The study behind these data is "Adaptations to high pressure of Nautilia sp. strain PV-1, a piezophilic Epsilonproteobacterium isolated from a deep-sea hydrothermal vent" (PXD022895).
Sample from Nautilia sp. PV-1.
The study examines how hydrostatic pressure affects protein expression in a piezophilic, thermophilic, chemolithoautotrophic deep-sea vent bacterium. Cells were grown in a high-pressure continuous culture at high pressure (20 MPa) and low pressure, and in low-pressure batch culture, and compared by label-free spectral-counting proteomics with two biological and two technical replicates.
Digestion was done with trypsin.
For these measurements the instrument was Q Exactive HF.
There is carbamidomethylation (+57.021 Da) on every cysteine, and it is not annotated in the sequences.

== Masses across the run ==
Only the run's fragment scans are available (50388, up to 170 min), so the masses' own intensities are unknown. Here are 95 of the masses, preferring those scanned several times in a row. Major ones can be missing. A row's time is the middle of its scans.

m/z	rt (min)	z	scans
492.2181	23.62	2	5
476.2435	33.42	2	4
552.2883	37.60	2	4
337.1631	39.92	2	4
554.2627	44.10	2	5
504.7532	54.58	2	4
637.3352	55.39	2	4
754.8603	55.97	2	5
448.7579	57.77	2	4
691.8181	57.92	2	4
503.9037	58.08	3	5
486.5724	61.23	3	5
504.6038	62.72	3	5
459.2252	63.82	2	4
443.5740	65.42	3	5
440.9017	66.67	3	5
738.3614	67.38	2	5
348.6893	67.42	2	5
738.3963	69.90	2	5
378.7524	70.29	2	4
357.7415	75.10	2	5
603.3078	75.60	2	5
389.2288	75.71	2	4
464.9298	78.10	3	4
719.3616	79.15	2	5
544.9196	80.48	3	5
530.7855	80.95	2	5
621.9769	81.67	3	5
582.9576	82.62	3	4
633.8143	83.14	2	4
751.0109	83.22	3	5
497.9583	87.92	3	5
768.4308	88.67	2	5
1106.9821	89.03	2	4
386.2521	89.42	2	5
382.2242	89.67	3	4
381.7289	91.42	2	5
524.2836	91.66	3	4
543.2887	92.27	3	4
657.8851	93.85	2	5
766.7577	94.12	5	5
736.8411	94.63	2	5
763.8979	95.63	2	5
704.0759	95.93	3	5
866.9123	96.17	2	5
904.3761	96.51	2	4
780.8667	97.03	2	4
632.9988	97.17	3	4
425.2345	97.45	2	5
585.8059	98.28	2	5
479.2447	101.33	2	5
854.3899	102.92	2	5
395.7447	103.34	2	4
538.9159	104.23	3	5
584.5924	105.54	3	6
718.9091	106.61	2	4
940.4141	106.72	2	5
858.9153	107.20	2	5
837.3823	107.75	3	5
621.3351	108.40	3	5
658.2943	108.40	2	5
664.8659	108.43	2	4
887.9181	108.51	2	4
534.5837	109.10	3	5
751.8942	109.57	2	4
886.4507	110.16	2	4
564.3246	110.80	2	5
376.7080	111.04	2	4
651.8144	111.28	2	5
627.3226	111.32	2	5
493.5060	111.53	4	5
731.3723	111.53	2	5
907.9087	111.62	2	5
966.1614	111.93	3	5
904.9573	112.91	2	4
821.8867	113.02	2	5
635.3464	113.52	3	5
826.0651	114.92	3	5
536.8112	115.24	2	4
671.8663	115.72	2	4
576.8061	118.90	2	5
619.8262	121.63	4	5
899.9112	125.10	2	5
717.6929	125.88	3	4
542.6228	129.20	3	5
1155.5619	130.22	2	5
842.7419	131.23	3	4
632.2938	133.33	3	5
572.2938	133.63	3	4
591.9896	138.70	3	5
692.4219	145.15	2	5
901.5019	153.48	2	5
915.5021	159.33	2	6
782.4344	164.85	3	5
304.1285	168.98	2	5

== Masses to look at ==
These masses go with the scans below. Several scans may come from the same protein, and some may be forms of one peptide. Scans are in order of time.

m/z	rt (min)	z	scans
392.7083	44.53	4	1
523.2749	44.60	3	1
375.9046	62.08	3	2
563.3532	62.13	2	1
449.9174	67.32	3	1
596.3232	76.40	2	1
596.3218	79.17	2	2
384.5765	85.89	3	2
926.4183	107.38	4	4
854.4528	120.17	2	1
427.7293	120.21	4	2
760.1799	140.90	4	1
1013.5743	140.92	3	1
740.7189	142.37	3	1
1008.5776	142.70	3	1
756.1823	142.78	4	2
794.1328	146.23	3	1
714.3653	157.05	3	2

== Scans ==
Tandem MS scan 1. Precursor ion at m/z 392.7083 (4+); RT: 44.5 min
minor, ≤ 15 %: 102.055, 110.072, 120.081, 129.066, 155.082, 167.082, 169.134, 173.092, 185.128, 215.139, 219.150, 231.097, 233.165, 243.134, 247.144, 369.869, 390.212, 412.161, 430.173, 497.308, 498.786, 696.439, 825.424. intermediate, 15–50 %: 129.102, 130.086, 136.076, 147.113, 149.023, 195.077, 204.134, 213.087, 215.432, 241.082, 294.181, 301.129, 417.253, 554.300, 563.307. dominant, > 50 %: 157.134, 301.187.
Peptide: EEALEYHAKPVPGK
How sure: 99%
Also possible: none
Protein: NADP-dependent malic enzyme (NAMH_1202, B9LAD8, Nautilia profundicola)
Explained peaks:
  147.113 y1
  204.134 y2
  301.187 y3
  497.308 y5
  696.439 y7
  417.253 y8^2
  498.786 y9^2
  563.307 y10^2
  129.102 y1-H2O
  130.086 y1-NH3
  554.300 y10-H2O^2
  241.082 b2-H2O
  102.055 a1
  231.097 a2
  155.082 int(PG)
  157.134 int(AL-CO)
  185.128 int(AL)
  215.139 int(LE-CO)
  243.134 int(LE)
  294.181 int(PVP)
  301.129 int(YH)
  412.161 int(EYH-H2O)
  430.173 int(EYH)
  110.072 immonium H
  136.076 immonium Y

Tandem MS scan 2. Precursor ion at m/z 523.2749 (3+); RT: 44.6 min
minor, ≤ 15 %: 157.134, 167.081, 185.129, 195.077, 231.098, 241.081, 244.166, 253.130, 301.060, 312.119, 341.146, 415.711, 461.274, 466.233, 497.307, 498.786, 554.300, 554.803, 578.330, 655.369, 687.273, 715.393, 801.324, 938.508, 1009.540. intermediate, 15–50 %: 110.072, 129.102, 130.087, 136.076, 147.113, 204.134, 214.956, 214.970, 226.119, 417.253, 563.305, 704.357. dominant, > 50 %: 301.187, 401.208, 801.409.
The same neutral mass as scan 1, in a different charge state and at about the same time. Recurring here: that scan's y1, y2, y3, y5, y8^2, y9^2 and y10^2.
Peptide: EEALEYHAKPVPGK
How sure: 99%
Also possible: none
Protein: NADP-dependent malic enzyme (NAMH_1202, B9LAD8, Nautilia profundicola)
Explained peaks:
  147.113 y1
  204.134 y2
  301.187 y3
  497.307 y5
  417.253 y8^2
  498.786 y9^2
  563.305 y10^2
  655.369 y12^2
  129.102 y1-H2O
  130.087 y1-NH3
  554.300 y10-H2O^2
  241.081 b2-H2O
  312.119 b3-H2O
  231.098 a2
  157.134 int(AL-CO)
  185.129 int(AL)
  110.072 immonium H
  136.076 immonium Y
  554.803 y10-H2O^2 iso1

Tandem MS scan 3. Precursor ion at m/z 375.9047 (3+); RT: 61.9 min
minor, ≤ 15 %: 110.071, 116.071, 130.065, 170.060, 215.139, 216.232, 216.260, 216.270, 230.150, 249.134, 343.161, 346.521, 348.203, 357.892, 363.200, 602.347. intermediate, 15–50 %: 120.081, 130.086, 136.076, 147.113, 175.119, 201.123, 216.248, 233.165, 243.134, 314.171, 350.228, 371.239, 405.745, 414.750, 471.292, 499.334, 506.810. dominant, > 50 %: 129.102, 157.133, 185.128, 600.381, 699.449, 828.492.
Peptide: IAIEVTKPVR
How sure: 99%
Also possible: none
Protein: NADP-dependent malic enzyme (NAMH_1202, B9LAD8, Nautilia profundicola)
Explained peaks:
  175.119 y1
  371.239 y3
  499.334 y4
  600.381 y5
  699.449 y6
  350.228 y6^2
  828.492 y7
  414.750 y7^2
  471.292 y8^2
  506.810 y9^2
  185.128 b2
  405.745 y7-H2O^2
  157.133 a2
  201.123 int(VT)
  215.139 int(IE-CO)
  230.150 int(TK)
  243.134 int(IE)
  314.171 int(AIE)

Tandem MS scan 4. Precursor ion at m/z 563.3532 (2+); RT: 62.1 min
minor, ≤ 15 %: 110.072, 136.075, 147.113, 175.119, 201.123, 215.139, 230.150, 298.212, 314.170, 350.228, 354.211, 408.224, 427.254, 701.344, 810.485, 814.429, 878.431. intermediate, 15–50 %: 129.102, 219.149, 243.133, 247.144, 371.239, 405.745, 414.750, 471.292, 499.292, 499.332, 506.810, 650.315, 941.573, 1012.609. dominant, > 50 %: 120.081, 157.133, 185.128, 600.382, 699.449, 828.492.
The same neutral mass as scan 3, at another charge and at about the same time. The peaks in common include scan 3's y4, y5, y6, y6^2, y7, y7^2, y8^2 and y9^2.
Peptide: IAIEVTKPVR
How sure: 99%
Also possible: none
Protein: NADP-dependent malic enzyme (NAMH_1202, B9LAD8, Nautilia profundicola)
Explained peaks:
  175.119 y1
  371.239 y3
  499.332 y4
  600.382 y5
  699.449 y6
  350.228 y6^2
  828.492 y7
  414.750 y7^2
  941.573 y8
  471.292 y8^2
  1012.609 y9
  506.810 y9^2
  185.128 b2
  298.212 b3
  427.254 b4
  354.211 y3-NH3
  810.485 y7-H2O
  405.745 y7-H2O^2
  157.133 a2
  201.123 int(VT)
  215.139 int(IE-CO)
  230.150 int(TK)
  243.133 int(IE)
  314.170 int(AIE)

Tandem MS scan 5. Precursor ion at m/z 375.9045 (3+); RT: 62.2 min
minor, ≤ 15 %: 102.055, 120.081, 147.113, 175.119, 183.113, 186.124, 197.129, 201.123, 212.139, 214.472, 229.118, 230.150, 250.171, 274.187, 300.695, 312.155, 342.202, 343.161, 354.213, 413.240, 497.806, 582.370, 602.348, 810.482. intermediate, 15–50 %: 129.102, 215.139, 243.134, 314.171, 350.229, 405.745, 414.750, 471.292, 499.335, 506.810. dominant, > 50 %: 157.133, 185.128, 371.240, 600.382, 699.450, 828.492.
The same neutral mass as scan 4, at another charge and at about the same time. Recurring here: scan 4's y4, y5, y6, y6^2, y7, y7^2, y8^2 and y9^2.
Peptide: IAIEVTKPVR
How sure: 99%
Also possible: none
Protein: NADP-dependent malic enzyme (NAMH_1202, B9LAD8, Nautilia profundicola)
Explained peaks:
  175.119 y1
  274.187 y2
  371.240 y3
  186.124 y3^2
  499.335 y4
  250.171 y4^2
  600.382 y5
  300.695 y5^2
  699.450 y6
  350.229 y6^2
  828.492 y7
  414.750 y7^2
  471.292 y8^2
  506.810 y9^2
  185.128 b2
  354.213 y3-NH3
  582.370 y5-H2O
  810.482 y7-H2O
  405.745 y7-H2O^2
  497.806 y9-H2O^2
  157.133 a2
  183.113 int(VT-H2O)
  197.129 int(PV)
  201.123 int(VT)
  212.139 int(TK-H2O)
  215.139 int(IE-CO)
  229.118 int(EV)
  230.150 int(TK)
  243.134 int(IE)
  314.171 int(AIE)
  342.202 int(IEV)
  413.240 int(AIEV)
  102.055 immonium E

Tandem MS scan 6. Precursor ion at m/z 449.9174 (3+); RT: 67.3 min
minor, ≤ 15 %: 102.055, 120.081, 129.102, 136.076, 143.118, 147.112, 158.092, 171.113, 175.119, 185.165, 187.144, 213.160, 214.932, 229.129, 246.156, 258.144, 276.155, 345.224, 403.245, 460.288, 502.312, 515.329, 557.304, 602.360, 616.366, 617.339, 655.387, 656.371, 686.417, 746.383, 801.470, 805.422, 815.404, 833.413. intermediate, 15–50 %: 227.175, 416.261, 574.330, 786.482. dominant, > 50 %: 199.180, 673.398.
Peptide: RVFVDESVAVAR
How sure: 99%
Also possible: none
Protein: NADP-dependent malic enzyme (NAMH_1202, B9LAD8, Nautilia profundicola)
Explained peaks:
  175.119 y1
  246.156 y2
  345.224 y3
  416.261 y4
  515.329 y5
  602.360 y6
  403.245 b3
  502.312 b4
  617.339 b5
  746.383 b6
  833.413 b7
  158.092 y1-NH3
  229.129 y2-NH3
  815.404 b7-H2O
  805.422 a7
  258.144 int(SVA)
  102.055 immonium E
Likely interfering peptide: IIVNTLAR, charge 2, m/z 450.29; its peaks: b2 227.175, y4 460.288, y5 574.330, y6 673.398, y7 786.482

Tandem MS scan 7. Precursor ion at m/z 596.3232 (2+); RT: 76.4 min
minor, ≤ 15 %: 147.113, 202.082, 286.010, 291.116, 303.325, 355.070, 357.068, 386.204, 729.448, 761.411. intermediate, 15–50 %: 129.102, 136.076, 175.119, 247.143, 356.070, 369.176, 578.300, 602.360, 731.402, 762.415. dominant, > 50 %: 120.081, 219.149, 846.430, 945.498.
Relative to scan 6, the neutral mass is about 156.10 Da lighter. Shared peaks include scan 6's y1 and y6. Shifted by that mass: scan 6's b3 to 247.143 (b2 here).
Peptide: VFVDESVAVAR
How sure: 99%
Also possible: none
Protein: NADP-dependent malic enzyme (NAMH_1202, B9LAD8, Nautilia profundicola)
Explained peaks:
  175.119 y1
  602.360 y6
  731.402 y7
  846.430 y8
  945.498 y9
  247.143 b2
  219.149 a2
  120.081 immonium F

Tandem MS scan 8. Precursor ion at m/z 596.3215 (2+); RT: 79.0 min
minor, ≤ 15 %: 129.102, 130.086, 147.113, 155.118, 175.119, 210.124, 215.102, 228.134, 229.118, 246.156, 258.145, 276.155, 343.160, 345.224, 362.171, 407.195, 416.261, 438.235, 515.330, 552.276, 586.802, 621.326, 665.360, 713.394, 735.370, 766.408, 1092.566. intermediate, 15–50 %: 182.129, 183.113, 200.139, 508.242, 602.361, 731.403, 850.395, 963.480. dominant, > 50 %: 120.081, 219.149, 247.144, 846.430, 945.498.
The same precursor as scan 7, but 3 min later. The peaks in common include that scan's b2, y1, y6, y7, y8 and y9.
Peptide: VFVDESVAVAR
How sure: 99%
Also possible: none
Protein: NADP-dependent malic enzyme (NAMH_1202, B9LAD8, Nautilia profundicola)
Explained peaks:
  175.119 y1
  246.156 y2
  345.224 y3
  416.261 y4
  515.330 y5
  602.361 y6
  731.403 y7
  846.430 y8
  945.498 y9
  1092.566 y10
  247.144 b2
  713.394 y7-H2O
  219.149 a2
  215.102 int(VD)
  258.145 int(SVA)
  362.171 int(FVD)
  120.081 immonium F
Likely interfering peptide: QVLDNLTMEK, charge 2, m/z 595.81; its peaks: y1 147.113, b2 228.134, y2 276.155, y3 407.195, y4 508.242, y5 621.326, y6 735.370, y7 850.395, y8 963.480

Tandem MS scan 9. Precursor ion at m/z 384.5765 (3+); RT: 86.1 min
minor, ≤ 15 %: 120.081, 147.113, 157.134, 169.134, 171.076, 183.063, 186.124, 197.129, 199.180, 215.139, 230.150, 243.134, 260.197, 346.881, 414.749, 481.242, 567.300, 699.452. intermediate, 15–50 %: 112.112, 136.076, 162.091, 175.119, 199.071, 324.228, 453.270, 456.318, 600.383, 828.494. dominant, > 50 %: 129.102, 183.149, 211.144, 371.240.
Compared with scan 3, the neutral mass is about 26.02 Da heavier. Recurring here: that scan's y1, y3, y5, y6, y7 and y7^2. Moved by the same mass: that scan's b2 to 211.144.
Peptide: [+26.0157]-IAIEVTKPVR
How sure: 85%
Also possible: none
Protein: NADP-dependent malic enzyme (NAMH_1202, B9LAD8, Nautilia profundicola)
Explained peaks:
  175.119 y1
  371.240 y3
  186.124 y3^2
  600.383 y5
  699.452 y6
  828.494 y7
  414.749 y7^2
  211.144 b2
  324.228 b3
  453.270 b4
  112.112 a1
  183.149 a2
  169.134 int(PV-CO)
  197.129 int(PV)
  215.139 int(IE-CO)
  230.150 int(TK)
  243.134 int(IE)

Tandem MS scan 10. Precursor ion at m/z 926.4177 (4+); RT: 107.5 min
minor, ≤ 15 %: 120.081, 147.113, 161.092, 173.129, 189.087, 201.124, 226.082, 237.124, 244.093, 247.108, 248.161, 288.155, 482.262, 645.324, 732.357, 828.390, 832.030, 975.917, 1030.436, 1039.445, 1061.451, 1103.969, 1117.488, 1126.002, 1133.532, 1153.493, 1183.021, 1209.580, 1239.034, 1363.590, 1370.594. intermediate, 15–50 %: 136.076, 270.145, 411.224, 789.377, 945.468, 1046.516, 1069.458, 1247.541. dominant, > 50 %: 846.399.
Peptide: no peptide assigned

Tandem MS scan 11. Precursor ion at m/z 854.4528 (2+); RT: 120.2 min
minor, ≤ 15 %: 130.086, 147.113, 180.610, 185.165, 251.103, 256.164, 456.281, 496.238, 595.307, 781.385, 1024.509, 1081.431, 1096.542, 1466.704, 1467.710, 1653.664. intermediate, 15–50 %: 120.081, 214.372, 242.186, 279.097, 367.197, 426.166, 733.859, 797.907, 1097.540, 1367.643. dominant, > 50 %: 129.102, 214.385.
Peptide: IKVDN[+0.9840]IDKWVEGYK
How sure: 95%
Also possible: none
Protein: NADP-dependent malic enzyme (NAMH_1202, B9LAD8, Nautilia profundicola)
Explained peaks:
  147.113 y1
  367.197 y3
  496.238 y4
  595.307 y5
  781.385 y6
  1024.509 y8
  1367.643 y11
  1466.704 y12
  733.859 y12^2
  797.907 y13^2
  242.186 b2
  456.281 b4
  129.102 y1-H2O
  130.086 y1-NH3
  1467.710 y12 iso1

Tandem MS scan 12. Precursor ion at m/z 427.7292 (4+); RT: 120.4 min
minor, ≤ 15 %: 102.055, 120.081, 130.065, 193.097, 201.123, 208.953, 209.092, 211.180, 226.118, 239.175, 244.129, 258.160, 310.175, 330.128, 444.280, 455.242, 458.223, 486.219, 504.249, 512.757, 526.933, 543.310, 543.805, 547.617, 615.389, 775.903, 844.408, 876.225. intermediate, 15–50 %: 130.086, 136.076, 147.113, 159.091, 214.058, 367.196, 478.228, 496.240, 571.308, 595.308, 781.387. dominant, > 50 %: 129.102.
The same neutral mass as scan 11, in a different charge state and at about the same time. The peaks in common include scan 11's y1, y3, y4, y5 and y6.
Peptide: IKVDN[+0.9840]IDKWVEGYK
How sure: 90%
Also possible: none
Protein: NADP-dependent malic enzyme (NAMH_1202, B9LAD8, Nautilia profundicola)
Explained peaks:
  147.113 y1
  310.175 y2
  367.196 y3
  496.240 y4
  595.308 y5
  781.387 y6
  455.242 y7^2
  512.757 y8^2
  571.308 b5
  129.102 y1-H2O
  130.086 y1-NH3
  478.228 y4-H2O
  504.249 y8-NH3^2
  543.310 a5
  244.129 int(DK)
  330.128 int(VDN[+0.9840])
  458.223 int(KVDN[+0.9840])
  102.055 immonium E
  136.076 immonium Y
  159.091 immonium W

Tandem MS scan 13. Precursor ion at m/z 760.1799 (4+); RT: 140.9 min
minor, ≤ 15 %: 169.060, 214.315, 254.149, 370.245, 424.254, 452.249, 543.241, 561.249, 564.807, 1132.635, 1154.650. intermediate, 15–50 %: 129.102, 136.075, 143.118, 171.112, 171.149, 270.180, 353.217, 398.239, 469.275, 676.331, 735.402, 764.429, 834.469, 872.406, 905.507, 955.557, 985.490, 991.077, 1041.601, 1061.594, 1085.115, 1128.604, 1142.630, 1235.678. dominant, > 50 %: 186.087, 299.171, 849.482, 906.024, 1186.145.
Peptide: ANLVAVVSDSTAVLGLGTLKPVAGKPVM[+15.9949]EGK
How sure: 99%
Also possible: none
Protein: NADP-dependent malic enzyme (NAMH_1202, B9LAD8, Nautilia profundicola)
Explained peaks:
  676.331 y6
  564.807 y11^2
  764.429 y15^2
  849.482 y17^2
  906.024 y18^2
  991.077 y20^2
  1041.601 y21^2
  1085.115 y22^2
  1142.630 y23^2
  1186.145 y24^2
  1235.678 y25^2
  186.087 b2
  299.171 b3
  398.239 b4
  469.275 b5
  955.557 b20^2
  129.102 y1-H2O
  169.060 b2-NH3
  452.249 b5-NH3
  370.245 a4
  143.118 int(VA-CO)
  171.112 int(VA)
  270.180 int(VAV)

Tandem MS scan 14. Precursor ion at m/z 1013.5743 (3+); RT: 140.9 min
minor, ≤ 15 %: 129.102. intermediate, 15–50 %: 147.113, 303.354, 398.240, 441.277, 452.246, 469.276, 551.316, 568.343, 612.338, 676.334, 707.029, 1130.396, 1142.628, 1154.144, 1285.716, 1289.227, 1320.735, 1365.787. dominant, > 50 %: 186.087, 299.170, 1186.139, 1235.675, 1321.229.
Peptide: ANLVAVVSDSTAVLGLGTLKPVAGKPVM[+15.9949]EGK with an M+1 precursor
How sure: 90%
Also possible: none
Protein: NADP-dependent malic enzyme (NAMH_1202, B9LAD8, Nautilia profundicola)
Explained peaks:
  147.113 y1
  676.334 y6
  1142.628 y23^2
  1186.139 y24^2
  1235.675 y25^2
  1320.735 y27^2
  186.087 b2
  299.170 b3
  398.240 b4
  469.276 b5
  568.343 b6
  129.102 y1-H2O
  1154.144 y24-CH4SO^2
  452.246 b5-NH3
  551.316 b6-NH3
  1321.229 y27^2 iso1

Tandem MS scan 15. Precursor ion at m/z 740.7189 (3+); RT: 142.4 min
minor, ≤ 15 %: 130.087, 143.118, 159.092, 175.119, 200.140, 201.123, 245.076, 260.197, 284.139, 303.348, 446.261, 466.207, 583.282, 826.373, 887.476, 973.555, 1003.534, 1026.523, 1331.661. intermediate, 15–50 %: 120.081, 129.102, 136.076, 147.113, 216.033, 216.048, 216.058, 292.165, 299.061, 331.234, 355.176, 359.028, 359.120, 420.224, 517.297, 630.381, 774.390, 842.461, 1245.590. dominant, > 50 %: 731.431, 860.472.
Peptide: YKQPWAIDEDLETLADALK with an M+1 precursor
How sure: 90%
Also possible: none
Protein: NADP-dependent malic enzyme (NAMH_1202, B9LAD8, Nautilia profundicola)
Explained peaks:
  147.113 y1
  260.197 y2
  331.234 y3
  446.261 y4
  517.297 y5
  630.381 y6
  731.431 y7
  860.472 y8
  973.555 y9
  292.165 b2
  420.224 b3
  774.390 b6
  887.476 b7
  129.102 y1-H2O
  130.087 y1-NH3
  842.461 y8-H2O
  245.076 int(DE)
  284.139 int(PW)
  355.176 int(PWA)
  136.076 immonium Y
  159.092 immonium W

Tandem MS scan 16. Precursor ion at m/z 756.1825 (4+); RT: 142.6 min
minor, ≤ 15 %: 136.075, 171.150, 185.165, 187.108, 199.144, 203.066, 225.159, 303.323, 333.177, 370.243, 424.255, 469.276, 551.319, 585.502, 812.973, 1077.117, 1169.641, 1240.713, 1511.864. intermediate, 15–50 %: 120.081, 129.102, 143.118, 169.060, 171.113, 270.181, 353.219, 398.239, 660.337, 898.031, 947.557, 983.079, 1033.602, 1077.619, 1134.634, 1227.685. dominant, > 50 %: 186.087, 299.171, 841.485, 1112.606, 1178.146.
Relative to scan 13, this peptide measures about 15.99 Da lighter. The peaks in common include that scan's b2, b3, b4 and b5. Shifted by that mass, divided by the ion's charge: that scan's y6 to 660.337, y17^2 to 841.485, y18^2 to 898.031, y20^2 to 983.079, y21^2 to 1033.602.
Peptide: ANLVAVVSDSTAVLGLGTLKPVAGKPVMEGK
How sure: 99%
Also possible: none
Protein: NADP-dependent malic enzyme (NAMH_1202, B9LAD8, Nautilia profundicola)
Explained peaks:
  333.177 y3
  660.337 y6
  1112.606 y11
  1240.713 y12
  1511.864 y15
  812.973 y16^2
  841.485 y17^2
  898.031 y18^2
  947.557 y19^2
  983.079 y20^2
  1033.602 y21^2
  1077.117 y22^2
  1134.634 y23^2
  1178.146 y24^2
  1227.685 y25^2
  186.087 b2
  299.171 b3
  398.239 b4
  469.276 b5
  129.102 y1-H2O
  187.108 y2-NH3
  1169.641 y24-NH3^2
  169.060 b2-NH3
  551.319 b6-NH3
  370.243 a4
  143.118 int(VA-CO)
  171.113 int(VA)
  171.150 int(VV-CO)
  199.144 int(VV)
  203.066 int(SD)
  270.181 int(VAV)

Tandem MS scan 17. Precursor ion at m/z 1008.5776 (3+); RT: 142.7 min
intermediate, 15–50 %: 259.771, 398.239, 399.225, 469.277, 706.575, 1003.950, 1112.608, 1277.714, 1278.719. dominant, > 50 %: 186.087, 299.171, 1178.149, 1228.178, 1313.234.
Peptide: ANLVAVVSDSTAVLGLGTLKPVAGKPVMEGK with an M+2 precursor
How sure: 60%
Also possible: none
Protein: NADP-dependent malic enzyme (NAMH_1202, B9LAD8, Nautilia profundicola), if the peptide is right
Explained peaks:
  1112.608 y11
  1178.149 y24^2
  186.087 b2
  299.171 b3
  398.239 b4
  469.277 b5

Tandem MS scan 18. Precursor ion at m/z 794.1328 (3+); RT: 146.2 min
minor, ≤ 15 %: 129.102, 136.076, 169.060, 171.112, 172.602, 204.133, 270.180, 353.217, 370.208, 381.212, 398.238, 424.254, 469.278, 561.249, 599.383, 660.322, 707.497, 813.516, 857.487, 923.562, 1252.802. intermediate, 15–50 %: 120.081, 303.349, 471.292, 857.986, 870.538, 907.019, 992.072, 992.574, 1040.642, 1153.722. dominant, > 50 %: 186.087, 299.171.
Relative to scan 16, the neutral mass is about 641.32 Da lighter. Recurring here: scan 16's b2, b3, b4 and b5. Moved by the same mass, divided by the ion's charge: scan 16's y11 to 471.292 (y5 here), y12 to 599.383 (y6 here), y15 to 870.538 (y9 here), y24^2 to 857.487 (y18^2 here), y25^2 to 907.019 (y19^2 here).
Peptide: ANLVAVVSDSTAVLGLGTLKPVAGK
How sure: 99%
Also possible: none
Protein: NADP-dependent malic enzyme (NAMH_1202, B9LAD8, Nautilia profundicola)
Explained peaks:
  204.133 y2
  471.292 y5
  599.383 y6
  813.516 y8
  870.538 y9
  1040.642 y11
  1153.722 y12
  1252.802 y13
  857.487 y18^2
  907.019 y19^2
  992.072 y21^2
  186.087 b2
  299.171 b3
  398.238 b4
  469.278 b5
  129.102 y1-H2O
  169.060 b2-NH3
  381.212 b4-NH3
  171.112 int(VA)
  270.180 int(VAV)
  992.574 y21^2 iso1

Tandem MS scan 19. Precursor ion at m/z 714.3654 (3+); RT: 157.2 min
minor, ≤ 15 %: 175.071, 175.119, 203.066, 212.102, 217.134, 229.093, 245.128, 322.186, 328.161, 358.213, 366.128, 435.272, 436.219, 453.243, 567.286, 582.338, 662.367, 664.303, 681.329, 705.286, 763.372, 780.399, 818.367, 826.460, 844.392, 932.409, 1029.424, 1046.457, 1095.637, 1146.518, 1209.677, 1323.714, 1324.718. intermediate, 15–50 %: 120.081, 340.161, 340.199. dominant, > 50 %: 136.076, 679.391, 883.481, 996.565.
Peptide: no peptide assigned

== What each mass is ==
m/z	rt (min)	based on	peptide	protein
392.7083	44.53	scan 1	EEALEYHAKPVPGK	NADP-dependent malic enzyme (B9LAD8)
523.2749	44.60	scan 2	EEALEYHAKPVPGK	NADP-dependent malic enzyme (B9LAD8)
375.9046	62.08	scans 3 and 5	IAIEVTKPVR	NADP-dependent malic enzyme (B9LAD8)
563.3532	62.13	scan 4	IAIEVTKPVR	NADP-dependent malic enzyme (B9LAD8)
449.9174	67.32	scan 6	RVFVDESVAVAR	NADP-dependent malic enzyme (B9LAD8)
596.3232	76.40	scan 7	VFVDESVAVAR	NADP-dependent malic enzyme (B9LAD8)
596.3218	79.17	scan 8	VFVDESVAVAR	NADP-dependent malic enzyme (B9LAD8)
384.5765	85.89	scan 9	[+26.0157]-IAIEVTKPVR	NADP-dependent malic enzyme (B9LAD8)
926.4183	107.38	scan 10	no label	-
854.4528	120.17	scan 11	IKVDN[+0.9840]IDKWVEGYK	NADP-dependent malic enzyme (B9LAD8)
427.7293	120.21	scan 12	IKVDN[+0.9840]IDKWVEGYK	NADP-dependent malic enzyme (B9LAD8)
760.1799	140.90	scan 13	ANLVAVVSDSTAVLGLGTLKPVAGKPVM[+15.9949]EGK	NADP-dependent malic enzyme (B9LAD8)
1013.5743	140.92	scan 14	ANLVAVVSDSTAVLGLGTLKPVAGKPVM[+15.9949]EGK with an M+1 precursor	NADP-dependent malic enzyme (B9LAD8)
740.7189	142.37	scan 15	YKQPWAIDEDLETLADALK with an M+1 precursor	NADP-dependent malic enzyme (B9LAD8)
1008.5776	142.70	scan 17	ANLVAVVSDSTAVLGLGTLKPVAGKPVMEGK with an M+2 precursor (uncertain)	NADP-dependent malic enzyme (B9LAD8), if the peptide is right
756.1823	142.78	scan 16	ANLVAVVSDSTAVLGLGTLKPVAGKPVMEGK	NADP-dependent malic enzyme (B9LAD8)
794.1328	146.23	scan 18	ANLVAVVSDSTAVLGLGTLKPVAGK	NADP-dependent malic enzyme (B9LAD8)
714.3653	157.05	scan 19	no label	-

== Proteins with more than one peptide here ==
- Scans 1, 2, 3, 4, 5, 6, 7, 8, 9, 11, 12, 13, 14, 15, 16 and 18: 8 peptides of NADP-dependent malic enzyme (NAMH_1202, B9LAD8, Nautilia profundicola). These scans cover residues 9-32, 66-96, 235-253, 385-396 and 406-419 of its 437 residues. Scan 17 may belong here too.